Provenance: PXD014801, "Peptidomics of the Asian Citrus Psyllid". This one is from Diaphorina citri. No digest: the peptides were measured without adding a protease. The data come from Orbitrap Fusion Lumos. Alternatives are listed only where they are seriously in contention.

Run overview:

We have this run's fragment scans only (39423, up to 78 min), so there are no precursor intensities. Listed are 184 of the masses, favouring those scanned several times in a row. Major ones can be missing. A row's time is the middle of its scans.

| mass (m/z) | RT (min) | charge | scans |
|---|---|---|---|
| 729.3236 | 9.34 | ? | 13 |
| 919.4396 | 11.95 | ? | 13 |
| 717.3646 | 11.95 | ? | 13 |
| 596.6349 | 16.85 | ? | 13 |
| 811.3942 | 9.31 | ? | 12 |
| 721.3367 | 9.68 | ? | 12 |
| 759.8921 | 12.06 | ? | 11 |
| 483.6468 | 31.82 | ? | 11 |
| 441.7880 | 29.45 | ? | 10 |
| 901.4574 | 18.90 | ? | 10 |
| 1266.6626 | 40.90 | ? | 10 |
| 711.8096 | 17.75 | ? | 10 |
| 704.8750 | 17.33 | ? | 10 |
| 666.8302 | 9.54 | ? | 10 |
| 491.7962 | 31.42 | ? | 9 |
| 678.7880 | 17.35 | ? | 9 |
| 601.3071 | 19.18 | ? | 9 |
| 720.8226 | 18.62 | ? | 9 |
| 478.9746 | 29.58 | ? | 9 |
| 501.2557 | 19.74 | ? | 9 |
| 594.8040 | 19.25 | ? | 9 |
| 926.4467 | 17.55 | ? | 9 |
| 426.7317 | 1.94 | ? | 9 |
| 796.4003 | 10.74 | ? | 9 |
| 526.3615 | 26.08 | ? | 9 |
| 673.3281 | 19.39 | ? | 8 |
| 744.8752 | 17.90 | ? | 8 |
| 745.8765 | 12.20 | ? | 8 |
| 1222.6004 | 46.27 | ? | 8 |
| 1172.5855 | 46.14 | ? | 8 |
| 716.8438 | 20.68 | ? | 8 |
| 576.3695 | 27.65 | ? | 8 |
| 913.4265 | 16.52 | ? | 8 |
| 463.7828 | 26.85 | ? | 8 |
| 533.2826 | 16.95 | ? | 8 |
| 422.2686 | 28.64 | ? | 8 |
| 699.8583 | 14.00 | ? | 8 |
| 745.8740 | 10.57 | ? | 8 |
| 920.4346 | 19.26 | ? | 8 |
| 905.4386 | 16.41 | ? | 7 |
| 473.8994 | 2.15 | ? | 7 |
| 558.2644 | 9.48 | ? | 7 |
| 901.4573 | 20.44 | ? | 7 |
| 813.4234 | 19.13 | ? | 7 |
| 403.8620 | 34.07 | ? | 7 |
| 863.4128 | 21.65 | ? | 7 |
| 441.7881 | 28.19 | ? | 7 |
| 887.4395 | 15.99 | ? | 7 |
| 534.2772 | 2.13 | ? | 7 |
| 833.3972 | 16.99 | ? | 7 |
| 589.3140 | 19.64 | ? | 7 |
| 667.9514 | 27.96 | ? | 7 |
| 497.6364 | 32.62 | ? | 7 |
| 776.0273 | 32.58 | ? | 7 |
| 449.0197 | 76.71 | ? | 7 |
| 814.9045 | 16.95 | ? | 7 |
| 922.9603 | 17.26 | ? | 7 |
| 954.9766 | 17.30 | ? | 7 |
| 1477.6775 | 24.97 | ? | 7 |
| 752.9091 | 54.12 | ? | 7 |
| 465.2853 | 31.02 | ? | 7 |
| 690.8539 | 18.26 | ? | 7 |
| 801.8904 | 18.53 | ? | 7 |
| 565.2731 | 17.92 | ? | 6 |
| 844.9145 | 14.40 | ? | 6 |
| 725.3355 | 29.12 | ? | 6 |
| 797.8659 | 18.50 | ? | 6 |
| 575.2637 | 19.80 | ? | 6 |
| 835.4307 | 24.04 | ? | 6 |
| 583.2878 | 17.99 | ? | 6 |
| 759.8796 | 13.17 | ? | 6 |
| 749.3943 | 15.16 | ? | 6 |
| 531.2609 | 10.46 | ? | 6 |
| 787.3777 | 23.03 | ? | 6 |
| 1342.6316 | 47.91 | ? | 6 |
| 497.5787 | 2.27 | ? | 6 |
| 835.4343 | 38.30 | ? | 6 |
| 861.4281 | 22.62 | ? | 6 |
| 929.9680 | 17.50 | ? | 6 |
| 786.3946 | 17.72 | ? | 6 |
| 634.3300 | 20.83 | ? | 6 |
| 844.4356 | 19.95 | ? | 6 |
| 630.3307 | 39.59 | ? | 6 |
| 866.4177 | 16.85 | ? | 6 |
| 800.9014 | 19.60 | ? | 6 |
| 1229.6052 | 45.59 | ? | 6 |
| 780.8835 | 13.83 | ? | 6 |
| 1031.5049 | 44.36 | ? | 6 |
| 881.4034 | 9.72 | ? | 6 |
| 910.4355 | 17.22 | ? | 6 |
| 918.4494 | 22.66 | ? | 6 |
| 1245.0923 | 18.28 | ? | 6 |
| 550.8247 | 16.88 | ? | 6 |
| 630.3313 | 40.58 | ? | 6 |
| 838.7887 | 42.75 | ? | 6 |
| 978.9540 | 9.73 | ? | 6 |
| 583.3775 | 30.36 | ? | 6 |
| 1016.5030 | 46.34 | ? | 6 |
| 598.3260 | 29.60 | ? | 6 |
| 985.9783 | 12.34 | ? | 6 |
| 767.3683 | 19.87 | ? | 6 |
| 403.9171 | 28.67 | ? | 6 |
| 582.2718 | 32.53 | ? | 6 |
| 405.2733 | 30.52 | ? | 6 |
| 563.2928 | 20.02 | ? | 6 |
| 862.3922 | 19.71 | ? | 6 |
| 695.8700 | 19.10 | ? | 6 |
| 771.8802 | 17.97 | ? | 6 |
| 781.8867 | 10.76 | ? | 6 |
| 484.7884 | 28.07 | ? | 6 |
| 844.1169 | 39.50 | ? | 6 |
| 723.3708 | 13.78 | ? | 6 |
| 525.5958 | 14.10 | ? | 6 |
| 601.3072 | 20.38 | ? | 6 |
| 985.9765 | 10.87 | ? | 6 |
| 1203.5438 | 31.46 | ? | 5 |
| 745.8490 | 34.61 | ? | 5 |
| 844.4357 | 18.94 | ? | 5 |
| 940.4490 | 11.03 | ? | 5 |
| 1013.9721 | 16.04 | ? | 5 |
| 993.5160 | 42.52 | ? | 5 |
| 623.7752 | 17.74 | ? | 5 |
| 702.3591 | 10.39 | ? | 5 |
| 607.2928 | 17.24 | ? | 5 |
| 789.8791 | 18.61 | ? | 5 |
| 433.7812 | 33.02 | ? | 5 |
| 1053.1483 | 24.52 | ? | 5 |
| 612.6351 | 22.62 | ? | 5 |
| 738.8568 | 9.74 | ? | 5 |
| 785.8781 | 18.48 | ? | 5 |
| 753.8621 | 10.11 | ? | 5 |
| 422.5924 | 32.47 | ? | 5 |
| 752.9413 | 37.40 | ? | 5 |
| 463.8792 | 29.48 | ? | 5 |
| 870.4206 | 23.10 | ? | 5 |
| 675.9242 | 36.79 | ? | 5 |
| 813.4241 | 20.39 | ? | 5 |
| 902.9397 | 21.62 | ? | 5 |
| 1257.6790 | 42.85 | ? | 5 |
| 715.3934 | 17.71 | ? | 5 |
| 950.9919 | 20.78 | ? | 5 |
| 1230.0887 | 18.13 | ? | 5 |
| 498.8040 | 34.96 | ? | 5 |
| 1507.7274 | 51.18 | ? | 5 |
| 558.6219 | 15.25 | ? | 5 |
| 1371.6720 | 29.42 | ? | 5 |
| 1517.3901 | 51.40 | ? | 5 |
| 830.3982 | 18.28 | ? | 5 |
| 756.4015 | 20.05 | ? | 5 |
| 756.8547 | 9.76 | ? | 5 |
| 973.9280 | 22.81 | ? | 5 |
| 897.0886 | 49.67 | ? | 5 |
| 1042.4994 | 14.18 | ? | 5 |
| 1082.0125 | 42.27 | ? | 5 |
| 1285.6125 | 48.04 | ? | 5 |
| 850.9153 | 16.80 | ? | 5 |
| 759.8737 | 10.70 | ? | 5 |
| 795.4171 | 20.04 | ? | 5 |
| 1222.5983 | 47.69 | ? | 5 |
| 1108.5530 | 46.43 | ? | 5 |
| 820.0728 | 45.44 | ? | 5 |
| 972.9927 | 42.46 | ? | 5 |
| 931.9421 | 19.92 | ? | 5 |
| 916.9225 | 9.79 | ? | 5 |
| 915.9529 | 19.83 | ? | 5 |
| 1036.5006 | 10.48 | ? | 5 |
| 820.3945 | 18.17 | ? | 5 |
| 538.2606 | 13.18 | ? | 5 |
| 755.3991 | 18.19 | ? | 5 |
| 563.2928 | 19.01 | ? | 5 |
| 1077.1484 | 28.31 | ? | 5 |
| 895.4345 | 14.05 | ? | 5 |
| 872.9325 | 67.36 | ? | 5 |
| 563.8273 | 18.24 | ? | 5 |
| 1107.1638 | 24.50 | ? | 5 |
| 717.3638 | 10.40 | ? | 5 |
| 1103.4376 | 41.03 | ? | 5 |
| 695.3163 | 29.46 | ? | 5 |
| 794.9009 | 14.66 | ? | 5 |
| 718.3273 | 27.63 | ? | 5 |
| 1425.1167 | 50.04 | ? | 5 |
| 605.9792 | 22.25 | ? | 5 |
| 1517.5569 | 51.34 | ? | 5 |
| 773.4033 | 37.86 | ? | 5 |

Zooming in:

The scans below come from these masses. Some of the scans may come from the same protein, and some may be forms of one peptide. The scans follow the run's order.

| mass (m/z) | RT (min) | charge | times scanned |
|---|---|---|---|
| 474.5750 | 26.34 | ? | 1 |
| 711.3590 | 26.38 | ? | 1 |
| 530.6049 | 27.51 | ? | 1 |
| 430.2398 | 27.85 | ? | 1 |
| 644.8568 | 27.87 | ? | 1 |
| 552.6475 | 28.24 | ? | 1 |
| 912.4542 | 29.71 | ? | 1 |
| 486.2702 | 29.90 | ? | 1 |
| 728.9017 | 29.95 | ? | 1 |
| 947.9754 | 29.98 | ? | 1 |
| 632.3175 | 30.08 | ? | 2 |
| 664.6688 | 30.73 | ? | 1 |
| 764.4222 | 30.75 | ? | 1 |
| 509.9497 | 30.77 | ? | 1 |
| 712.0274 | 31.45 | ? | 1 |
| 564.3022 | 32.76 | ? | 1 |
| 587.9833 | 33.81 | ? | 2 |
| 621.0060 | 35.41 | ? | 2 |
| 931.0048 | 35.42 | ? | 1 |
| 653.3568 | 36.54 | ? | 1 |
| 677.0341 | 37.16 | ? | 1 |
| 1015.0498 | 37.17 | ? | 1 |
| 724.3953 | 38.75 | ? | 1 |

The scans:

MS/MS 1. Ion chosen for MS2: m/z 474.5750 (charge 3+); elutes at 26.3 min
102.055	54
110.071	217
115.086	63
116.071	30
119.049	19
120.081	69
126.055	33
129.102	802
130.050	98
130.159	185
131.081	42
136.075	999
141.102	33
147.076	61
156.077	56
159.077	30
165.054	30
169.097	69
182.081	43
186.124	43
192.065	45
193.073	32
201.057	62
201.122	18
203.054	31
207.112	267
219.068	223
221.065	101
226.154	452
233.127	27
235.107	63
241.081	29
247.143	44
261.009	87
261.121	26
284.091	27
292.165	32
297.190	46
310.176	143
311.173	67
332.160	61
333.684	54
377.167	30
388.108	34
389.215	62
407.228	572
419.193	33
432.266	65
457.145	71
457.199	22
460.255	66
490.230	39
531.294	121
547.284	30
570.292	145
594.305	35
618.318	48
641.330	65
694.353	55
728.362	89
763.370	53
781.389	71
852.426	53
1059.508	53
Best match: AYKPAYSAYPKY (prob. 99%)
Source protein: Cuticle protein 7-like (LOC103507855, A0A1S3CYX2)
Peak labels: int. SA-CO = 131.081, Imm-Y = 136.075, int. PA-CO = 141.102, y2-NH3++ = 147.076, int. SA = 159.077, int. PA = 169.097, y1 = 182.081, a2 = 207.112, int. KP = 226.154, int. YP-CO = 233.127, b2 = 235.107, int. YP = 261.121, y2-H2O = 292.165, int. KPA = 297.190, y2 = 310.176, int. PAY = 332.160, y3-H2O = 389.215, y3 = 407.228, int. PAYS = 419.193, b4 = 460.255, int. PAYSA = 490.230, b5 = 531.294, y4 = 570.292, y10++ = 594.305, y5 = 641.330, b6 = 694.353, y6 = 728.362, b7-H2O = 763.370, b7 = 781.389, b8 = 852.426, y9 = 1059.508

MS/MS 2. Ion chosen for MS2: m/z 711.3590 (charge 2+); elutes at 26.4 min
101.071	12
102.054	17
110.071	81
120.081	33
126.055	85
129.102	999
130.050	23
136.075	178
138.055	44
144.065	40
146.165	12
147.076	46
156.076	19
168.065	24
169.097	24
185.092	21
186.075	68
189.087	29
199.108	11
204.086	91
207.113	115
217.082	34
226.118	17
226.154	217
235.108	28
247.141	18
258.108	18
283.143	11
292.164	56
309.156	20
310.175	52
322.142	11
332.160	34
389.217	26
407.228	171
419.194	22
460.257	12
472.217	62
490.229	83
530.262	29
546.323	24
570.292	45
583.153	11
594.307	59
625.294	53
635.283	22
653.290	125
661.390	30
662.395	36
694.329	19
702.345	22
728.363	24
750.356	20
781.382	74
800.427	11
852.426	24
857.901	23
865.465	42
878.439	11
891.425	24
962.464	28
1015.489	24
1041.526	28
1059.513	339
The same neutral mass as scan 1, at another charge and at about the same time. Recurring here: that scan's b7, b8, y2, y3, y4, y6, y9 and y10++.
Best match: AYKPAYSAYPKY (prob. 99%)
Source protein: Cuticle protein 7-like (LOC103507855, A0A1S3CYX2)
Peak labels: Imm-Y = 136.075, a2 = 207.113, b2 = 235.108, y2-H2O = 292.164, y2 = 310.175, int. AYS = 322.142, int. PAY = 332.160, y3-H2O = 389.217, y3 = 407.228, int. PAYS = 419.194, b4 = 460.257, int. PAYSA = 490.229, y9++ = 530.262, y4 = 570.292, y10++ = 594.307, int. PAYSAY = 653.290, p-H2O++ = 702.345, y6 = 728.363, b7 = 781.382, b8 = 852.426, y7 = 891.425, y8 = 962.464, b9 = 1015.489, y9 = 1059.513

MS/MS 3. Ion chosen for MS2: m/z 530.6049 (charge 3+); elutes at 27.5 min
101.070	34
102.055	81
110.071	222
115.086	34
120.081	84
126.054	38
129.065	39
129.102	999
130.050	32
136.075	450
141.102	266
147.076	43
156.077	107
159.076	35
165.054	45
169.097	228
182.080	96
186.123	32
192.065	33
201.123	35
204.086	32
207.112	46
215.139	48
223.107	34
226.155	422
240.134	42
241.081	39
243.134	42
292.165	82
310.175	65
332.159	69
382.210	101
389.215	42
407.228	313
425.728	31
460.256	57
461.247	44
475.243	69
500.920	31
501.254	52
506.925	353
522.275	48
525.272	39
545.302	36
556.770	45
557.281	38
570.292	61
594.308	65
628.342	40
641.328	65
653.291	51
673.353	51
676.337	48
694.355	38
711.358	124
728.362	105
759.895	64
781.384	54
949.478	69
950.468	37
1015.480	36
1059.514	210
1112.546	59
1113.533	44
Compared with scan 2, the neutral mass is about 168.09 Da heavier. Shared peaks include scan 2's y2, y3, y4, y6, y9 and y10++. Moved by the same mass: scan 2's b4 to 628.342 (b6 here), b7 to 949.478 (b9 here).
Best match: APAYKPAYSAYPKY (prob. 99%)
Source protein: Cuticle protein 7-like (LOC103507855, A0A1S3CYX2)
Peak labels: Imm-Y = 136.075, a2 = 141.102, y2-NH3++ = 147.076, b2 = 169.097, y1 = 182.080, b3 = 240.134, y2-H2O = 292.165, y2 = 310.175, int. PAY = 332.159, y3 = 407.228, int. PAYK = 460.256, b9++ = 475.243, y13+++ = 506.925, y4 = 570.292, y10++ = 594.308, b6 = 628.342, y5 = 641.328, int. PAYSAY = 653.291, y12++ = 711.358, y6 = 728.362, b9 = 949.478, y9 = 1059.514

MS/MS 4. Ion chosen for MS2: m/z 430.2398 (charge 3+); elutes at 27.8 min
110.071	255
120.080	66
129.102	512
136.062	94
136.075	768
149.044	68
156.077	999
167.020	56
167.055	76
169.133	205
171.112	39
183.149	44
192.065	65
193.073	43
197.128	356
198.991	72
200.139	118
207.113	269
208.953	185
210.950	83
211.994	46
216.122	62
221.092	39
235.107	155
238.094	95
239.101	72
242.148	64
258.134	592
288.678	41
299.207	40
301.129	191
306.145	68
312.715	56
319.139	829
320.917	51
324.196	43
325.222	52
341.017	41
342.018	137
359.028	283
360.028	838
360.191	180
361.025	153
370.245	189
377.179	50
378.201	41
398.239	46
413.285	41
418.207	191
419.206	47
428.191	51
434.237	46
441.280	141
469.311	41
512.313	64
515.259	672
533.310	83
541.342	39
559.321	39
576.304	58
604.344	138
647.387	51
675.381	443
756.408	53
Best match: YAAKVAAVPVYH (prob. 99%)
Source protein: Cuticle protein 7-like (LOC103519424, A0A1S3DIR9)
Peak labels: Imm-H = 110.071, Imm-Y = 136.075, y1 = 156.077, int. VP-CO = 169.133, int. VA = 171.112, int. VP = 197.128, int. AK = 200.139, a2 = 207.113, b2 = 235.107, int. VAA = 242.148, y4++ = 258.134, int. AKV = 299.207, y2-H2O = 301.129, b3 = 306.145, y2 = 319.139, int. PVY = 360.191, int. AAKV = 370.245, y3 = 418.207, b4 = 434.237, y4 = 515.259, b5 = 533.310, b6 = 604.344, a7 = 647.387, b7 = 675.381, y7 = 756.408

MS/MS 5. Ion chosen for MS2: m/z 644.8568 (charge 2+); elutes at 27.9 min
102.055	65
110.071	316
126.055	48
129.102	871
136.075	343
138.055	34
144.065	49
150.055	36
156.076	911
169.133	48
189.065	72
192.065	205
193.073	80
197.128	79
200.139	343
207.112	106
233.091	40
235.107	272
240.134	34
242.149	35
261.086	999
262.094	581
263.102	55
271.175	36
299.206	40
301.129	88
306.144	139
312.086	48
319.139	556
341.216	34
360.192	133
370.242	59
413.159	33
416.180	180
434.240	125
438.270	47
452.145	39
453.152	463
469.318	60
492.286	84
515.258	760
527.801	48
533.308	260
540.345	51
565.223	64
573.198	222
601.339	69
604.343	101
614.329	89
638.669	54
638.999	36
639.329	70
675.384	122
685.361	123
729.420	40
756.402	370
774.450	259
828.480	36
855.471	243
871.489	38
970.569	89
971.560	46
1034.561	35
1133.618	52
The same neutral mass as scan 4, at another charge and at about the same time. Shared peaks include that scan's b4, b5, b6, b7, y1, y2, y4 and y7.
Best match: YAAKVAAVPVYH (prob. 99%)
Source protein: Cuticle protein 7-like (LOC103519424, A0A1S3DIR9)
Peak labels: Imm-H = 110.071, Imm-Y = 136.075, y1 = 156.076, int. VP-CO = 169.133, int. VP = 197.128, int. AK = 200.139, a2 = 207.112, b2 = 235.107, int. VAA = 242.149, int. AAK = 271.175, int. AKV = 299.206, y2-H2O = 301.129, b3 = 306.144, y2 = 319.139, int. VAAV = 341.216, int. PVY = 360.192, int. AAKV = 370.242, b4 = 434.240, y9++ = 492.286, y4 = 515.258, y10++ = 527.801, b5 = 533.308, b6 = 604.343, y5 = 614.329, b7 = 675.384, y6 = 685.361, y7 = 756.402, b8 = 774.450, y8 = 855.471, b10 = 970.569

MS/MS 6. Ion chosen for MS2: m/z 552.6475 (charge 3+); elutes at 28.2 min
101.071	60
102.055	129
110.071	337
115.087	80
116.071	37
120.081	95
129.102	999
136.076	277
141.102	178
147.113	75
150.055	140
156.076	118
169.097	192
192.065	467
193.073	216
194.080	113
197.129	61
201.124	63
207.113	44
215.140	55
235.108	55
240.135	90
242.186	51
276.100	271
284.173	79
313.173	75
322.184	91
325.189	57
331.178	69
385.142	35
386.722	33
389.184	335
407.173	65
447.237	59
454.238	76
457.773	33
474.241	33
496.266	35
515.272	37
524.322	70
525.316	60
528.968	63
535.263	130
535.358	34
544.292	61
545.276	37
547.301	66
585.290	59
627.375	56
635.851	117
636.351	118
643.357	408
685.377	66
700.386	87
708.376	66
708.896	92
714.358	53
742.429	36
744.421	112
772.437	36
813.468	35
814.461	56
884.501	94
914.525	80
Best match: APAYAAKVAAVPVYHK (prob. 99%)
Source protein: Cuticle protein 7-like (LOC103519424, A0A1S3DIR9)
Peak labels: Imm-H = 110.071, y1-H2O = 129.102, Imm-Y = 136.076, a2 = 141.102, y1 = 147.113, b2 = 169.097, b3 = 240.135, y2 = 284.173, y5++ = 322.184, b8++ = 386.722, y3 = 447.237, b5 = 474.241, y15+++ = 528.968, b6 = 545.276, b12-NH3++ = 547.301, y12++ = 627.375, y5 = 643.357, y13-NH3++ = 700.386, y13++ = 708.896, y6 = 742.429, y14++ = 744.421, b8 = 772.437, y7 = 813.468, y8 = 884.501, b10 = 914.525

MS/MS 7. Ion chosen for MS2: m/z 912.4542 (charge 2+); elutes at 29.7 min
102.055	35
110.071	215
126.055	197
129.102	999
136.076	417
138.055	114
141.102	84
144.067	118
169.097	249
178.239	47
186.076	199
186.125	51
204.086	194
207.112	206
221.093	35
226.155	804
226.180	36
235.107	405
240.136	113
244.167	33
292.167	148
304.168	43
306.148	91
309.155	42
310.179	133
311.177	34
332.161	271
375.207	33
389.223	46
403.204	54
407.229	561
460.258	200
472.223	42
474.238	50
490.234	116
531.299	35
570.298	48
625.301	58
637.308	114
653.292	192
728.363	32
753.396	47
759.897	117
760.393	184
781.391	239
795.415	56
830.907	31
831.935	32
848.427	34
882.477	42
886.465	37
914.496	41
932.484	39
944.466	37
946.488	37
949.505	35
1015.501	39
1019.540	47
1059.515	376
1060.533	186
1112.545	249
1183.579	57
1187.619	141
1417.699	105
Compared with scan 3, the neutral mass is about 234.10 Da heavier. Recurring here: that scan's y2, y3, y4, y6 and y9. Moved by the same mass: that scan's b2 to 403.204 (b4 here), b3 to 474.238 (b5 here), b9 to 1183.579 (b11 here).
Best match: YAAPAYKPAYSAYPKY (prob. 99%)
Source protein: Cuticle protein 7-like (LOC103507855, A0A1S3CYX2)
Peak labels: Imm-Y = 136.076, a2 = 207.112, b2 = 235.107, int. AAP = 240.136, y2-H2O = 292.167, b3 = 306.148, y2 = 310.179, int. PAY = 332.161, a4 = 375.207, y3-H2O = 389.223, b4 = 403.204, y3 = 407.229, int. PAYK = 460.258, b5 = 474.238, int. PAYSA = 490.234, y4 = 570.298, b6 = 637.308, y6 = 728.363, y13++ = 759.897, y13++ iso1 = 760.393, y14++ = 795.415, y15++ = 830.907, y8-H2O = 944.466, y9 = 1059.515, b11 = 1183.579, y10 = 1187.619, b13 = 1417.699

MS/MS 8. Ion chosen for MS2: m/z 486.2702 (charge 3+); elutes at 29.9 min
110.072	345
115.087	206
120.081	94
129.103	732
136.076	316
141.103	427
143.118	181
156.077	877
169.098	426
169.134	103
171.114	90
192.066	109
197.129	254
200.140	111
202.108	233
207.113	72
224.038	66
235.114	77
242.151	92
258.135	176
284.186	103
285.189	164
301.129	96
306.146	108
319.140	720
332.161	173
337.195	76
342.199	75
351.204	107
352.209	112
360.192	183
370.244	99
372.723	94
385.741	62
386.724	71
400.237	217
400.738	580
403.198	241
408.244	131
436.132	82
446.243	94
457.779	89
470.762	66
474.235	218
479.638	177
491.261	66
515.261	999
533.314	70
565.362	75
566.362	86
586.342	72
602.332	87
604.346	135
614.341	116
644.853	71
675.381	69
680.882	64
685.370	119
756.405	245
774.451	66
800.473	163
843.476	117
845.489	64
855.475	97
Relative to scan 5, this peptide measures about 168.09 Da heavier. The peaks in common include that scan's y1, y2, y4, y6, y7 and y8. Moved by the same mass: scan 5's b2 to 403.198 (b4 here), b3 to 474.235 (b5 here), b4 to 602.332 (b6 here), b7 to 843.476 (b9 here).
Best match: PAYAAKVAAVPVYH (prob. 99%)
Source protein: Cuticle protein 7-like (LOC103519424, A0A1S3DIR9)
Peak labels: Imm-H = 110.072, Imm-Y = 136.076, a2 = 141.103, int. VA-CO = 143.118, y1 = 156.077, b2 = 169.098, int. VP-CO = 169.134, int. VA = 171.114, int. VP = 197.129, int. AK = 200.140, int. VAA = 242.151, y4++ = 258.135, y2-H2O = 301.129, int. AYA = 306.146, y2 = 319.140, b3 = 332.161, b7-H2O++ = 342.199, b7++ = 351.204, int. PVY = 360.192, int. AAKV = 370.244, b8++ = 386.724, b4 = 403.198, a5 = 446.243, b5 = 474.235, y4 = 515.261, b6 = 602.332, y12++ = 644.853, y6 = 685.370, y7 = 756.405, b9 = 843.476, y8 = 855.475

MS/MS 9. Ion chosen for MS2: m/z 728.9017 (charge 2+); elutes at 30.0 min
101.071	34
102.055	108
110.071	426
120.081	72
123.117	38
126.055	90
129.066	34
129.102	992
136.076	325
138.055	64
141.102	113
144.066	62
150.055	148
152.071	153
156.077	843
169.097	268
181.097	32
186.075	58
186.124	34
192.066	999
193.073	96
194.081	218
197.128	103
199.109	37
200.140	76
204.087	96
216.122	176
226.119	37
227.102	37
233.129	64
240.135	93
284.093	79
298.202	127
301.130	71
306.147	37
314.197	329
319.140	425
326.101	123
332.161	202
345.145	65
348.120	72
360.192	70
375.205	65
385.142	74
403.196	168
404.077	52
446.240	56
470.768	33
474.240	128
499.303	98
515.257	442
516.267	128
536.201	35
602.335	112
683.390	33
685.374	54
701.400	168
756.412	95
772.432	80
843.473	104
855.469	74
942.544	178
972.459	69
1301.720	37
The same neutral mass as scan 8, at another charge and at about the same time. Recurring here: that scan's b6, b9, y1, y2, y4, y6, y7 and y8.
Best match: PAYAAKVAAVPVYH (prob. 99%)
Source protein: Cuticle protein 7-like (LOC103519424, A0A1S3DIR9)
Peak labels: Imm-H = 110.071, Imm-Y = 136.076, a2 = 141.102, y1 = 156.077, b2 = 169.097, int. VP = 197.128, int. AK = 200.140, y2-H2O = 301.130, int. AYA = 306.147, y2 = 319.140, b3 = 332.161, int. PVY = 360.192, a4 = 375.205, b4 = 403.196, a5 = 446.240, b5 = 474.240, y4 = 515.257, b6 = 602.335, b7-H2O = 683.390, y6 = 685.374, b7 = 701.400, y7 = 756.412, b8 = 772.432, b9 = 843.473, y8 = 855.469, b10 = 942.544, b13 = 1301.720

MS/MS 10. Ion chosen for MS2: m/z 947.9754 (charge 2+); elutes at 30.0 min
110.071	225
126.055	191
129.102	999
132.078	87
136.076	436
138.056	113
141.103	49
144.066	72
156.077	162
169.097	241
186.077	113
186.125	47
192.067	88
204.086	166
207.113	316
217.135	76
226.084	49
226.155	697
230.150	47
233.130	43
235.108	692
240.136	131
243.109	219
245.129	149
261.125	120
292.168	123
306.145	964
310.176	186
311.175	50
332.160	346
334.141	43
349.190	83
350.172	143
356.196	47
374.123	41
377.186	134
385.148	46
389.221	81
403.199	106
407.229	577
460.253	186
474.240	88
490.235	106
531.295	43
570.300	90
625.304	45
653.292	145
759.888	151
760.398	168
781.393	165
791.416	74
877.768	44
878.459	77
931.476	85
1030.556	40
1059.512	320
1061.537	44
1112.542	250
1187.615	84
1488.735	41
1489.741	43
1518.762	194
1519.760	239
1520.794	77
Relative to scan 7, this peptide measures about 71.04 Da heavier. Shared peaks include scan 7's y2, y3, y4, y9, y10 and y13++. Moved by the same mass: scan 7's b2 to 306.145 (b3 here), b3 to 377.186 (b4 here), b4 to 474.240 (b5 here), b13 to 1488.735 (b14 here).
Best match: AYAAPAYKPAYSAYPKY (prob. 99%)
Source protein: Cuticle protein 7-like (LOC103507855, A0A1S3CYX2)
Peak labels: Imm-Y = 136.076, a2 = 207.113, b2 = 235.108, int. AAP = 240.136, y2-H2O = 292.168, b3 = 306.145, y2 = 310.176, int. AAPA = 311.175, int. PAY = 332.160, a4 = 349.190, b4 = 377.186, y3-H2O = 389.221, int. YAAP = 403.199, y3 = 407.229, int. PAYK = 460.253, b5 = 474.240, int. PAYSA = 490.235, y4 = 570.300, int. PAYSAY = 653.292, y13++ = 759.888, y9 = 1059.512, y10 = 1187.615, b14 = 1488.735, b14 iso1 = 1489.741, y13 = 1518.762, y13 iso1 = 1519.760

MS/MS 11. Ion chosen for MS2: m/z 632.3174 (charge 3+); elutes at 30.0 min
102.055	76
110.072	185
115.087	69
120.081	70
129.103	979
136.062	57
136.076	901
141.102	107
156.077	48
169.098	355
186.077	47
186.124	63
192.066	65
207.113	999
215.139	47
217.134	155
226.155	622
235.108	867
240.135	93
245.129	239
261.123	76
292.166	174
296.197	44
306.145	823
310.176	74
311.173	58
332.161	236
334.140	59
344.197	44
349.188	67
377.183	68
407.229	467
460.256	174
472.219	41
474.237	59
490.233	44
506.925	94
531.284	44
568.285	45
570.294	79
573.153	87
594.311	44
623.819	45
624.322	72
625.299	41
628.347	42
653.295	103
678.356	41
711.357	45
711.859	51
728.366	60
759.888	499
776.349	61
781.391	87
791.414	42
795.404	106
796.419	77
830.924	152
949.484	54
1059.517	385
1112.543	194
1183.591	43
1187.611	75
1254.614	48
The same neutral mass as scan 10, at another charge and at about the same time. The peaks in common include that scan's b4, b5, y2, y3, y4, y9, y10 and y13++.
Best match: AYAAPAYKPAYSAYPKY (prob. 99%)
Source protein: Cuticle protein 7-like (LOC103507855, A0A1S3CYX2)
Peak labels: Imm-Y = 136.076, int. AP-CO = 141.102, int. AP = 169.098, a2 = 207.113, int. KP = 226.155, b2 = 235.108, int. AAP = 240.135, int. YP = 261.123, y2-H2O = 292.166, b3 = 306.145, y2 = 310.176, int. AAPA = 311.173, int. PAY = 332.161, a4 = 349.188, b4 = 377.183, y3 = 407.229, int. PAYK = 460.256, b5 = 474.237, int. PAYSA = 490.233, y4 = 570.294, y10++ = 594.311, int. PAYKPA = 628.347, int. PAYSAY = 653.295, y12++ = 711.357, y12++ iso1 = 711.859, y6 = 728.366, y13++ = 759.888, y14++ = 795.404, y15++ = 830.924, y9 = 1059.517, y10 = 1187.611, b12 = 1254.614

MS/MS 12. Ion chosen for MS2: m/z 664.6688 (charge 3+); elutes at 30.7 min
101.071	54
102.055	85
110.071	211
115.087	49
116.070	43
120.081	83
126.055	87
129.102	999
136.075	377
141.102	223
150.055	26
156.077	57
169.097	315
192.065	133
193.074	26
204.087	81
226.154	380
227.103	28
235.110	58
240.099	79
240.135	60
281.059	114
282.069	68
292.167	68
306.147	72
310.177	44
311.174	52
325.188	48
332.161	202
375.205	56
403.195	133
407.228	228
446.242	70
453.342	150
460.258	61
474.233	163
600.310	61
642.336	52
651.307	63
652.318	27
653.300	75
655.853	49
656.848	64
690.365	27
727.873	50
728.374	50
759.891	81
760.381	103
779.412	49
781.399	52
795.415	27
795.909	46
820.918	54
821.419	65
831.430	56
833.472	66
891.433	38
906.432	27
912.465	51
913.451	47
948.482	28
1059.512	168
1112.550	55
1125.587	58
Compared with scan 10, the neutral mass is about 97.05 Da heavier. Recurring here: scan 10's y2, y3, y9 and y13++. Shifted by that mass: scan 10's b2 to 332.161 (b3 here), b3 to 403.195 (b4 here), b4 to 474.233 (b5 here).
Best match: PAYAAPAYKPAYSAYPKY (prob. 99%)
Source protein: Cuticle protein 7-like (LOC103507855, A0A1S3CYX2)
Peak labels: Imm-Y = 136.075, a2 = 141.102, b2 = 169.097, int. AAP = 240.135, y2-H2O = 292.167, int. AYA = 306.147, y2 = 310.177, int. AAPA = 311.174, b3 = 332.161, a4 = 375.205, b4 = 403.195, y3 = 407.228, a5 = 446.242, int. PAYK = 460.258, b5 = 474.233, b7 = 642.336, y6 = 728.374, y13++ = 759.891, y14++ = 795.415, y7 = 891.433, y16++ = 912.465, y9 = 1059.512

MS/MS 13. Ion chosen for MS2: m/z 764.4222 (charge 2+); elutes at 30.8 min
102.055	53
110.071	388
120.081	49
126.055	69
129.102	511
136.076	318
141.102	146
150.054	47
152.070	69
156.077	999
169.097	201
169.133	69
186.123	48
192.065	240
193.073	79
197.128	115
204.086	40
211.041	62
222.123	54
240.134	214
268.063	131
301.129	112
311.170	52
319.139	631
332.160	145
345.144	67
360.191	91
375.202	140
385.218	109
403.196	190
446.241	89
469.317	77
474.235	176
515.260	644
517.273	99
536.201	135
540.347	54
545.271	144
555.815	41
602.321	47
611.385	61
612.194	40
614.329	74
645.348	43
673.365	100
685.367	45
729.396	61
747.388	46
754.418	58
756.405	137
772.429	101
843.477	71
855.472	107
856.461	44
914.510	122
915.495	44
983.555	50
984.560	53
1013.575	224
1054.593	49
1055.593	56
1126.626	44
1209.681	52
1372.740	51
Relative to scan 9, the neutral mass is about 71.04 Da heavier. Shared peaks include scan 9's y1, y2, y4, y6, y7 and y8. Moved by the same mass: that scan's b2 to 240.134 (b3 here), b3 to 403.196 (b4 here), b4 to 474.235 (b5 here), b5 to 545.271 (b6 here), b6 to 673.365 (b7 here).
Best match: APAYAAKVAAVPVYH (prob. 99%)
Source protein: Cuticle protein 7-like (LOC103519424, A0A1S3DIR9)
Peak labels: Imm-H = 110.071, Imm-Y = 136.076, a2 = 141.102, y1 = 156.077, b2 = 169.097, int. VP-CO = 169.133, int. VP = 197.128, b3-H2O = 222.123, b3 = 240.134, y2-H2O = 301.129, y2 = 319.139, int. PAY = 332.160, int. PVY = 360.191, a4 = 375.202, b4 = 403.196, a5 = 446.241, b5 = 474.235, y4 = 515.260, a6 = 517.273, b6 = 545.271, b12++ = 555.815, y5 = 614.329, b7 = 673.365, y6 = 685.367, b8-H2O = 754.418, y7 = 756.405, b8 = 772.429, b9 = 843.477, y8 = 855.472, b10 = 914.510, y9 = 983.555, y9 iso1 = 984.560, b11 = 1013.575, y10 = 1054.593, y10 iso1 = 1055.593, b13 = 1209.681, b14 = 1372.740

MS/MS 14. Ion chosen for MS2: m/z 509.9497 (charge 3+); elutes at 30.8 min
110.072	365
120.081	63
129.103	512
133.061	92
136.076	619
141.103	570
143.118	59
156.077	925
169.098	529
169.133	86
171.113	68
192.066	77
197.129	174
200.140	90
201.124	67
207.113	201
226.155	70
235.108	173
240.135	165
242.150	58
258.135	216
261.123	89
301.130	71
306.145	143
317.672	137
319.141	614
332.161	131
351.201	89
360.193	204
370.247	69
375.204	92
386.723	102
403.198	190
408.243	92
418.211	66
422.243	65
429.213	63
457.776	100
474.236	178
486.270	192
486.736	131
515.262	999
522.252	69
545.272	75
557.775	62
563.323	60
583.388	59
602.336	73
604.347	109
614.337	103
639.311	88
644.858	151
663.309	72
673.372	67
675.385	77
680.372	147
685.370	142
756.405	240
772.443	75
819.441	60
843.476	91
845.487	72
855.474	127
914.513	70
Same neutral mass as scan 13, at another charge and at about the same time. Shared peaks include that scan's b10, y1, y2, y4, y5, y6, y7 and y8.
Best match: APAYAAKVAAVPVYH (prob. 99%)
Source protein: Cuticle protein 7-like (LOC103519424, A0A1S3DIR9)
Peak labels: Imm-H = 110.072, Imm-Y = 136.076, a2 = 141.103, int. VA-CO = 143.118, y1 = 156.077, b2 = 169.098, int. VP-CO = 169.133, int. VA = 171.113, int. VP = 197.129, int. AK = 200.140, int. AY-CO = 207.113, int. AY = 235.108, b3 = 240.135, int. VAA = 242.150, y4++ = 258.135, y2-H2O = 301.130, int. AYA = 306.145, y2 = 319.141, int. PAY = 332.161, int. PVY = 360.193, int. AAKV = 370.247, a4 = 375.204, b8++ = 386.723, b4 = 403.198, y3 = 418.211, b9++ = 422.243, b5 = 474.236, y14+++ = 486.270, y4 = 515.262, b6 = 545.272, y11++ = 563.323, int. PAYAAK = 602.336, y5 = 614.337, y12++ = 644.858, b7 = 673.372, y13++ = 680.372, y6 = 685.370, y7 = 756.405, b8 = 772.443, b9 = 843.476, y8 = 855.474, b10 = 914.513

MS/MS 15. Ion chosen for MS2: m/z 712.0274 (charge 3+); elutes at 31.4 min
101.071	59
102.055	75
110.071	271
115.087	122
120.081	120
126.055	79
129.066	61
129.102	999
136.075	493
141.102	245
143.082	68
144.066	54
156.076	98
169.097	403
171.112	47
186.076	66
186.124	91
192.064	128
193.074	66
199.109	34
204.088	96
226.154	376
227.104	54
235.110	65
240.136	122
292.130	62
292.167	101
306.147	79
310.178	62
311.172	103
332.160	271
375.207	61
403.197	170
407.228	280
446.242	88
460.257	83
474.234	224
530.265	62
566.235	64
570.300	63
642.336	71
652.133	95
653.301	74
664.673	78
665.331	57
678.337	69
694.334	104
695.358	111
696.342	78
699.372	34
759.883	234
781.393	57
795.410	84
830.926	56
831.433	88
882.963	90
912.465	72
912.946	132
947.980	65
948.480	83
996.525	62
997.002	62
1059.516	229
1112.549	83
Relative to scan 12, this peptide measures about 142.08 Da heavier. Shared peaks include that scan's y2, y3, y9, y13++, y14++ and y16++. Shifted by that mass: scan 12's b2 to 311.172 (b4 here), b3 to 474.234 (b5 here).
Best match: AAPAYAAPAYKPAYSAYPKY (prob. 99%)
Source protein: Cuticle protein 7-like (LOC103507855, A0A1S3CYX2)
Peak labels: a2 = 115.087, Imm-Y = 136.075, b2 = 143.082, b3 = 240.136, y2-H2O = 292.167, int. AYA = 306.147, y2 = 310.178, b4 = 311.172, int. PAY = 332.160, int. APAY = 403.197, y3 = 407.228, a5 = 446.242, int. PAYK = 460.257, b5 = 474.234, y9++ = 530.265, y4 = 570.300, int. PAYSAY = 653.301, y18+++ = 664.673, b8-H2O = 695.358, y13++ = 759.883, y14++ = 795.410, y15++ = 830.926, y15++ iso1 = 831.433, y16++ = 912.465, b18++ = 912.946, y17++ = 947.980, y17++ iso1 = 948.480, y9 = 1059.516

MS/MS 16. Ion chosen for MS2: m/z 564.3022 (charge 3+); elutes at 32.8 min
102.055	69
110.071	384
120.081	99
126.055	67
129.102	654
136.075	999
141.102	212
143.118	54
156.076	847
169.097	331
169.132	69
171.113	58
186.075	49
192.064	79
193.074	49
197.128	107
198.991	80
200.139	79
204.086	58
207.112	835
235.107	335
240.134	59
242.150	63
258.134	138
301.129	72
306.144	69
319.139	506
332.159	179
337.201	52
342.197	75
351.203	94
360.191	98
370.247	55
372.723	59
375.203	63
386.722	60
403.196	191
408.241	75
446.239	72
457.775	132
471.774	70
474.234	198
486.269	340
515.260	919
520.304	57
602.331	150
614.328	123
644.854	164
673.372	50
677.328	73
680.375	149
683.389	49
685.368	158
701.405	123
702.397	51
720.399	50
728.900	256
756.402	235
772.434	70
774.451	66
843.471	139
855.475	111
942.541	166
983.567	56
Against scan 13, this peptide measures about 163.05 Da heavier. The peaks in common include that scan's y1, y2, y4, y5, y6, y7, y8 and y9. Shifted by that mass: scan 13's b2 to 332.159 (b3 here), b3 to 403.196 (b4 here).
Best match: YAPAYAAKVAAVPVYH (prob. 99%)
Source protein: Cuticle protein 7-like (LOC103519424, A0A1S3DIR9)
Peak labels: Imm-H = 110.071, Imm-Y = 136.075, int. AP-CO = 141.102, int. VA-CO = 143.118, y1 = 156.076, int. AP = 169.097, int. VP-CO = 169.132, int. VA = 171.113, int. VP = 197.128, int. AK = 200.139, a2 = 207.112, b2 = 235.107, int. APA = 240.134, int. VAA = 242.150, y4++ = 258.134, y2-H2O = 301.129, int. AYA = 306.144, y2 = 319.139, b3 = 332.159, int. PVY = 360.191, int. AAKV = 370.247, a4 = 375.203, b4 = 403.196, int. PAYAA = 474.234, y14+++ = 486.269, y4 = 515.260, int. PAYAAK = 602.331, y5 = 614.328, y12++ = 644.854, y13++ = 680.375, y6 = 685.368, y14++ = 728.900, y7 = 756.402, y8 = 855.475, y9 = 983.567

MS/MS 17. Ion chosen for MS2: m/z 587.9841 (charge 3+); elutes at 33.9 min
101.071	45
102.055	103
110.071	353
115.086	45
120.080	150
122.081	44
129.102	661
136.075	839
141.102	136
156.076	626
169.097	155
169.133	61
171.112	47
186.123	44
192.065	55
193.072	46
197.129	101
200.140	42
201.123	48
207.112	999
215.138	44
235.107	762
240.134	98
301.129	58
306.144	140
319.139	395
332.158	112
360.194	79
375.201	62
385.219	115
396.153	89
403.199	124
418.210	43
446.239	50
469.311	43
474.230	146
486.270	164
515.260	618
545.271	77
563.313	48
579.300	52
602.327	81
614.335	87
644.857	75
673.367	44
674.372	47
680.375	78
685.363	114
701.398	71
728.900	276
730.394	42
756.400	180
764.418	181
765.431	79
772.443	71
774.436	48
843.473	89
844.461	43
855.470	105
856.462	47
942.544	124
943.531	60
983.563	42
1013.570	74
Against scan 16, the neutral mass is about 71.05 Da heavier. Shared peaks include scan 16's y6, y7, y8, y9, y12++, y13++, y14++ and y14+++. Shifted by that mass: scan 16's b2 to 306.144 (b3 here), b3 to 403.199 (b4 here), b4 to 474.230 (b5 here).
Best match: AYAPAYAAKVAAVPVYH (prob. 99%)
Source protein: Cuticle protein 7-like (LOC103519424, A0A1S3DIR9)
Peak labels: Imm-H = 110.071, Imm-Y = 136.075, int. AP-CO = 141.102, y1 = 156.076, int. AP = 169.097, int. VP-CO = 169.133, int. VA = 171.112, int. VP = 197.129, int. AK = 200.140, a2 = 207.112, b2 = 235.107, int. APA = 240.134, y2-H2O = 301.129, b3 = 306.144, y2 = 319.139, int. YAP = 332.158, int. PVY = 360.194, a4 = 375.201, b4 = 403.199, y3 = 418.210, a5 = 446.239, b5 = 474.230, y14+++ = 486.270, y4 = 515.260, int. PAYAAK = 602.327, y5 = 614.335, y12++ = 644.857, y13++ = 680.375, y6 = 685.363, y14++ = 728.900, y7 = 756.400, y15++ = 764.418, y8 = 855.470, y9 = 983.563

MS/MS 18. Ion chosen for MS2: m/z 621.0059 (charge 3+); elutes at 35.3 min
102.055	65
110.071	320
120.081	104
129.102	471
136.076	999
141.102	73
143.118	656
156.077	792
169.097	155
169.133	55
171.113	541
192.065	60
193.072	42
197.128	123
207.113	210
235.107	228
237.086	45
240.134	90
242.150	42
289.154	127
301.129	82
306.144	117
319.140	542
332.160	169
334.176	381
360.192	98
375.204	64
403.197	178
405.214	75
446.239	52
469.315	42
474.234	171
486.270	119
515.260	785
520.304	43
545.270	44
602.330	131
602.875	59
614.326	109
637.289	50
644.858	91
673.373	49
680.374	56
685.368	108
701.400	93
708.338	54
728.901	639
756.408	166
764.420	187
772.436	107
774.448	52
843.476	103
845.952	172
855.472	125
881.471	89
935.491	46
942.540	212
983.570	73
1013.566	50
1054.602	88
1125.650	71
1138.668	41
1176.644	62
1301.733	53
Against scan 17, the neutral mass is about 99.07 Da heavier. Recurring here: scan 17's y6, y7, y8, y9, y12++, y13++, y14++ and y15++. Shifted by that mass: scan 17's b2 to 334.176 (b3 here), b3 to 405.214 (b4 here).
Best match: VAYAPAYAAKVAAVPVYH (prob. 99%)
Source protein: Cuticle protein 7-like (LOC103519424, A0A1S3DIR9)
Peak labels: Imm-H = 110.071, Imm-Y = 136.076, int. AP-CO = 141.102, a2 = 143.118, y1 = 156.077, int. AP = 169.097, int. VP-CO = 169.133, b2 = 171.113, int. VP = 197.128, int. AY-CO = 207.113, int. AY = 235.107, int. APA = 240.134, int. VAA = 242.150, y2-H2O = 301.129, int. AYA = 306.144, y2 = 319.140, int. YAP = 332.160, b3 = 334.176, int. PVY = 360.192, int. AYAP = 403.197, b4 = 405.214, int. PAYAA = 474.234, y4 = 515.260, int. PAYAAK = 602.330, y5 = 614.326, y12++ = 644.858, y13++ = 680.374, y6 = 685.368, y14++ = 728.901, y7 = 756.408, y15++ = 764.420, y16++ = 845.952, y8 = 855.472, y17++ = 881.471, y9 = 983.570, y10 = 1054.602, y11 = 1125.650, b12 = 1176.644

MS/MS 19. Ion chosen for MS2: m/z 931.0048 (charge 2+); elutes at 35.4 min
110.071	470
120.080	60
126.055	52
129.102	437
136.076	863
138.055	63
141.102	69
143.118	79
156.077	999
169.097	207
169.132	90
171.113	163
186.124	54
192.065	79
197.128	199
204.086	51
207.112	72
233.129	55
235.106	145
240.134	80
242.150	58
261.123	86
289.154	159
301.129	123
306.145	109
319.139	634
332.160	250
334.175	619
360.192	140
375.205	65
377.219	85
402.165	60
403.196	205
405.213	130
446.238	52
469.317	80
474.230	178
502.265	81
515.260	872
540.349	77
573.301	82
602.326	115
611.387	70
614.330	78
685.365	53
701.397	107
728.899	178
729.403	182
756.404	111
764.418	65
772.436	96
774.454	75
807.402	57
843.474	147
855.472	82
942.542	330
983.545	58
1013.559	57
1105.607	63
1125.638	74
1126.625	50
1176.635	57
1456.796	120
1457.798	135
The same neutral mass as scan 18, at another charge and at about the same time. The peaks in common include that scan's y4, y5, y6, y7, y8, y11, y14++ and y15++.
Best match: VAYAPAYAAKVAAVPVYH (prob. 99%)
Source protein: Cuticle protein 7-like (LOC103519424, A0A1S3DIR9)
Peak labels: Imm-H = 110.071, Imm-Y = 136.076, int. AP-CO = 141.102, a2 = 143.118, y1 = 156.077, int. AP = 169.097, int. VP-CO = 169.132, b2 = 171.113, int. VP = 197.128, int. AY-CO = 207.112, int. AY = 235.106, int. APA = 240.134, int. VAA = 242.150, y2-H2O = 301.129, int. AYA = 306.145, y2 = 319.139, int. YAP = 332.160, b3 = 334.175, int. PVY = 360.192, a4 = 377.219, int. AYAP = 403.196, b4 = 405.213, int. PAYAA = 474.230, b5 = 502.265, y4 = 515.260, b6 = 573.301, int. PAYAAK = 602.326, y5 = 614.330, y6 = 685.365, y14++ = 728.899, y14++ iso1 = 729.403, y7 = 756.404, y15++ = 764.418, b8 = 807.402, y8 = 855.472, b11 = 1105.607, y11 = 1125.638, b12 = 1176.635, y14 = 1456.796, y14 iso1 = 1457.798

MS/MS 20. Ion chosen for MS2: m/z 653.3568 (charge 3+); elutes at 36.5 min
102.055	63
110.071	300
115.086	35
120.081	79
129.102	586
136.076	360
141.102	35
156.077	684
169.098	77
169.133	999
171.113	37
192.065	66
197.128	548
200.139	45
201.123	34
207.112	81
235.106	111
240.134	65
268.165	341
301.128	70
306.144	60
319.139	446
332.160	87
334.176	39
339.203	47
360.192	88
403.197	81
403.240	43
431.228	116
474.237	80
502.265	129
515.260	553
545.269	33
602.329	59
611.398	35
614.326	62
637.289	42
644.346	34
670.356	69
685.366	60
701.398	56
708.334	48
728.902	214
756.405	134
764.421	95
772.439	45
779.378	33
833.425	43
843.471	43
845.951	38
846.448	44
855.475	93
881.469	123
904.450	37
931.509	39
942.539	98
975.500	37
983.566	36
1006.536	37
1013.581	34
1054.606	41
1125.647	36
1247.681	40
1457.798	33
Compared with scan 18, this peptide measures about 97.05 Da heavier. Recurring here: that scan's y8, y9, y10, y11, y14++, y15++, y16++ and y17++. Moved by the same mass: that scan's b2 to 268.165 (b3 here), b3 to 431.228 (b4 here), b4 to 502.265 (b5 here).
Best match: PVAYAPAYAAKVAAVPVYH (prob. 99%)
Source protein: Cuticle protein 7-like (LOC103519424, A0A1S3DIR9)
Peak labels: Imm-H = 110.071, Imm-Y = 136.076, int. AP-CO = 141.102, y1 = 156.077, int. AP = 169.098, a2 = 169.133, int. VA = 171.113, b2 = 197.128, int. AK = 200.139, int. AY-CO = 207.112, int. AY = 235.106, int. APA = 240.134, b3 = 268.165, y2-H2O = 301.128, int. AYA = 306.144, y2 = 319.139, int. YAP = 332.160, int. VAY = 334.176, int. AAVP = 339.203, int. PVY = 360.192, int. AYAP = 403.197, b4 = 431.228, int. PAYAA = 474.237, b5 = 502.265, y4 = 515.260, int. PAYAAK = 602.329, y5 = 614.326, b7 = 670.356, y6 = 685.366, y14++ = 728.902, y7 = 756.405, y15++ = 764.421, b8 = 833.425, y16++ = 845.951, y16++ iso1 = 846.448, y8 = 855.475, y17++ = 881.469, b9 = 904.450, b10 = 975.500, y9 = 983.566, y10 = 1054.606, y11 = 1125.647

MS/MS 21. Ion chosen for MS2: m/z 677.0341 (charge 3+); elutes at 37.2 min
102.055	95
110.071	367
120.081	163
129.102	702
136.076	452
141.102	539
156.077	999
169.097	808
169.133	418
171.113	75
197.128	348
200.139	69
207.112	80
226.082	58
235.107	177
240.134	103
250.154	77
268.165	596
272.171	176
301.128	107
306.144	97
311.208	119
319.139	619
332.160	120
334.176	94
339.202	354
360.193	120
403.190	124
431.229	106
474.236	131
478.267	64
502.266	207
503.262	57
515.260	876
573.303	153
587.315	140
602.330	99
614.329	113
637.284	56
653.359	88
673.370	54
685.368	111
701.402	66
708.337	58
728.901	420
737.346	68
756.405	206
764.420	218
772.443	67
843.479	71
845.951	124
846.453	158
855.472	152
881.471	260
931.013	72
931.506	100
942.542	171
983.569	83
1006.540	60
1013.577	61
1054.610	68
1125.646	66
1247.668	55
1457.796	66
Compared with scan 20, this peptide measures about 71.03 Da heavier. Recurring here: that scan's y8, y9, y10, y11, y14++, y15++, y16++ and y17++. Moved by the same mass: that scan's b2 to 268.165 (b3 here), b3 to 339.202 (b4 here), b4 to 502.266 (b5 here), b5 to 573.303 (b6 here).
Best match: APVAYAPAYAAKVAAVPVYH (prob. 99%)
Source protein: Cuticle protein 7-like (LOC103519424, A0A1S3DIR9)
Peak labels: Imm-H = 110.071, Imm-Y = 136.076, a2 = 141.102, y1 = 156.077, b2 = 169.097, int. PV-CO = 169.133, int. VA = 171.113, int. PV = 197.128, int. AK = 200.139, int. AY-CO = 207.112, int. AY = 235.107, int. APA = 240.134, b3-H2O = 250.154, b3 = 268.165, y2-H2O = 301.128, int. AYA = 306.144, a4 = 311.208, y2 = 319.139, int. YAP = 332.160, int. VAY = 334.176, b4 = 339.202, int. PVY = 360.193, int. PVAY = 431.229, int. PAYAA = 474.236, b5 = 502.266, y4 = 515.260, b6 = 573.303, int. PAYAAK = 602.330, y5 = 614.329, y19+++ = 653.359, y6 = 685.368, y14++ = 728.901, y7 = 756.405, y15++ = 764.420, y16++ = 845.951, y16++ iso1 = 846.453, y8 = 855.472, y17++ = 881.471, y9 = 983.569, y10 = 1054.610, y11 = 1125.646

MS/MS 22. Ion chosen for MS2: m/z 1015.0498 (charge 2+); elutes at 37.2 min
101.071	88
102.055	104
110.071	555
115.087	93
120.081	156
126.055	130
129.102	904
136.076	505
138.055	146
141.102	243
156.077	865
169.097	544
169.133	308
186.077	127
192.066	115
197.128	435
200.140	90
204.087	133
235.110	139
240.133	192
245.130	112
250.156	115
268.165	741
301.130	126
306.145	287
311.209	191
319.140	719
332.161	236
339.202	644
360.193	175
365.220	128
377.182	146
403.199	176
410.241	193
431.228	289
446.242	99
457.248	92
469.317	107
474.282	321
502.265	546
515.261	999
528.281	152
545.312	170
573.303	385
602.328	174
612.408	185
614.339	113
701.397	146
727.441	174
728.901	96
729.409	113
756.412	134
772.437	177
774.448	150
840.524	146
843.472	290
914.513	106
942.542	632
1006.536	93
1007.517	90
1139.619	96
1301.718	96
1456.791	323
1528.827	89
Same neutral mass as scan 21, at another charge and at about the same time. The peaks in common include that scan's b3, b4, b5, b6, y1, y2, y4 and y14++.
Best match: APVAYAPAYAAKVAAVPVYH (prob. 98%)
Source protein: Cuticle protein 7-like (LOC103519424, A0A1S3DIR9)
Peak labels: Imm-H = 110.071, Imm-Y = 136.076, a2 = 141.102, y1 = 156.077, b2 = 169.097, int. PV-CO = 169.133, int. PV = 197.128, int. AK = 200.140, int. APA = 240.133, b3-H2O = 250.156, b3 = 268.165, y2-H2O = 301.130, int. AYA = 306.145, a4 = 311.209, y2 = 319.140, int. YAP = 332.161, b4 = 339.202, int. PVY = 360.193, int. AYAA = 377.182, int. AYAP = 403.199, int. PVAY = 431.228, b5 = 502.265, y4 = 515.261, b6 = 573.303, int. PAYAAK = 602.328, y14++ = 728.901, y14++ iso1 = 729.409, p-NH3++ = 1006.536, y14 = 1456.791

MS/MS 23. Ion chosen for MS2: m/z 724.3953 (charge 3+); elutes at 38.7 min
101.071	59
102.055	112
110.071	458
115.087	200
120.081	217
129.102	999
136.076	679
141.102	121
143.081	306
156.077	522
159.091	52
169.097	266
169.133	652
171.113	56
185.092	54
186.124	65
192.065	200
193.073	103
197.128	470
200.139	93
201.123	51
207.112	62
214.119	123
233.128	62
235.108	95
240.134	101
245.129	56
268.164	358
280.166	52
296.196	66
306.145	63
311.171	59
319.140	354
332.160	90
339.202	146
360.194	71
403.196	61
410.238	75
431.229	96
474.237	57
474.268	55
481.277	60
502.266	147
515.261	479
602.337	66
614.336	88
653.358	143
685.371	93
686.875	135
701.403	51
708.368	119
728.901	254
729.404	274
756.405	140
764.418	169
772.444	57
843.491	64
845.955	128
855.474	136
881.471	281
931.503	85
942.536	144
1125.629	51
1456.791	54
Compared with scan 22, this peptide measures about 142.08 Da heavier. The peaks in common include scan 22's y1, y2, y4, y14 and y14++. Shifted by that mass: that scan's b2 to 311.171 (b4 here), b3 to 410.238 (b5 here), b4 to 481.277 (b6 here).
Best match: AAAPVAYAPAYAAKVAAVPVYH (prob. 99%)
Source protein: Cuticle protein 7-like (LOC103519424, A0A1S3DIR9)
Peak labels: Imm-H = 110.071, a2 = 115.087, Imm-Y = 136.076, int. AP-CO = 141.102, b2 = 143.081, y1 = 156.077, int. AP = 169.097, int. PV-CO = 169.133, int. VA = 171.113, a3 = 186.124, int. PV = 197.128, int. AK = 200.139, int. AY-CO = 207.112, b3 = 214.119, int. AY = 235.108, int. AAP = 240.134, int. APV = 268.164, int. VPV = 296.196, int. AYA = 306.145, b4 = 311.171, y2 = 319.140, int. YAP = 332.160, int. AAPV = 339.202, int. PVY = 360.194, int. AYAP = 403.196, b5 = 410.238, int. PVAY = 431.229, int. PAYAA = 474.237, b6 = 481.277, int. PVAYA = 502.266, y4 = 515.261, y5 = 614.336, y19+++ = 653.358, y6 = 685.371, y14++ = 728.901, y14++ iso1 = 729.404, y7 = 756.405, y15++ = 764.418, y16++ = 845.955, y8 = 855.474, y17++ = 881.471, y11 = 1125.629, y14 = 1456.791

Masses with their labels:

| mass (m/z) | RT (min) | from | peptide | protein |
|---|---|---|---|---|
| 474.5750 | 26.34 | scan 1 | AYKPAYSAYPKY | Cuticle protein 7-like (A0A1S3CYX2) |
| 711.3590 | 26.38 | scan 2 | AYKPAYSAYPKY | Cuticle protein 7-like (A0A1S3CYX2) |
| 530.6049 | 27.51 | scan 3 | APAYKPAYSAYPKY | Cuticle protein 7-like (A0A1S3CYX2) |
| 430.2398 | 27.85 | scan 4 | YAAKVAAVPVYH | Cuticle protein 7-like (A0A1S3DIR9) |
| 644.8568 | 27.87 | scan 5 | YAAKVAAVPVYH | Cuticle protein 7-like (A0A1S3DIR9) |
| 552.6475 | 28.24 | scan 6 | APAYAAKVAAVPVYHK | Cuticle protein 7-like (A0A1S3DIR9) |
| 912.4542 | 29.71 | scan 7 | YAAPAYKPAYSAYPKY | Cuticle protein 7-like (A0A1S3CYX2) |
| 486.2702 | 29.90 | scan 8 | PAYAAKVAAVPVYH | Cuticle protein 7-like (A0A1S3DIR9) |
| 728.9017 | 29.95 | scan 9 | PAYAAKVAAVPVYH | Cuticle protein 7-like (A0A1S3DIR9) |
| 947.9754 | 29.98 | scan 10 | AYAAPAYKPAYSAYPKY | Cuticle protein 7-like (A0A1S3CYX2) |
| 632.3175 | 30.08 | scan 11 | AYAAPAYKPAYSAYPKY | Cuticle protein 7-like (A0A1S3CYX2) |
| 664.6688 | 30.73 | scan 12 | PAYAAPAYKPAYSAYPKY | Cuticle protein 7-like (A0A1S3CYX2) |
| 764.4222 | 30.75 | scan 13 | APAYAAKVAAVPVYH | Cuticle protein 7-like (A0A1S3DIR9) |
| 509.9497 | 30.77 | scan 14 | APAYAAKVAAVPVYH | Cuticle protein 7-like (A0A1S3DIR9) |
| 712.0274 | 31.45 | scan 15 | AAPAYAAPAYKPAYSAYPKY | Cuticle protein 7-like (A0A1S3CYX2) |
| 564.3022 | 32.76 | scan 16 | YAPAYAAKVAAVPVYH | Cuticle protein 7-like (A0A1S3DIR9) |
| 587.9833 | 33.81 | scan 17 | AYAPAYAAKVAAVPVYH | Cuticle protein 7-like (A0A1S3DIR9) |
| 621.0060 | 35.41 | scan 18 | VAYAPAYAAKVAAVPVYH | Cuticle protein 7-like (A0A1S3DIR9) |
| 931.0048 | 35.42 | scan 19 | VAYAPAYAAKVAAVPVYH | Cuticle protein 7-like (A0A1S3DIR9) |
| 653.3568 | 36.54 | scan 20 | PVAYAPAYAAKVAAVPVYH | Cuticle protein 7-like (A0A1S3DIR9) |
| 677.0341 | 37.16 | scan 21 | APVAYAPAYAAKVAAVPVYH | Cuticle protein 7-like (A0A1S3DIR9) |
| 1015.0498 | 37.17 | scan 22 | APVAYAPAYAAKVAAVPVYH | Cuticle protein 7-like (A0A1S3DIR9) |
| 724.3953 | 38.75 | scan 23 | AAAPVAYAPAYAAKVAAVPVYH | Cuticle protein 7-like (A0A1S3DIR9) |

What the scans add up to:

- Scans 1, 2, 3, 7, 10, 11, 12 and 15: 6 peptides of Cuticle protein 7-like (LOC103507855, A0A1S3CYX2). These scans cover residues 120-139 of its 139 residues.
- Scans 4, 5, 6, 8, 9, 13, 14, 16, 17, 18, 19, 20, 21, 22 and 23: 10 peptides of Cuticle protein 7-like (LOC103519424, A0A1S3DIR9). These scans cover residues 172-194 of its 194 residues.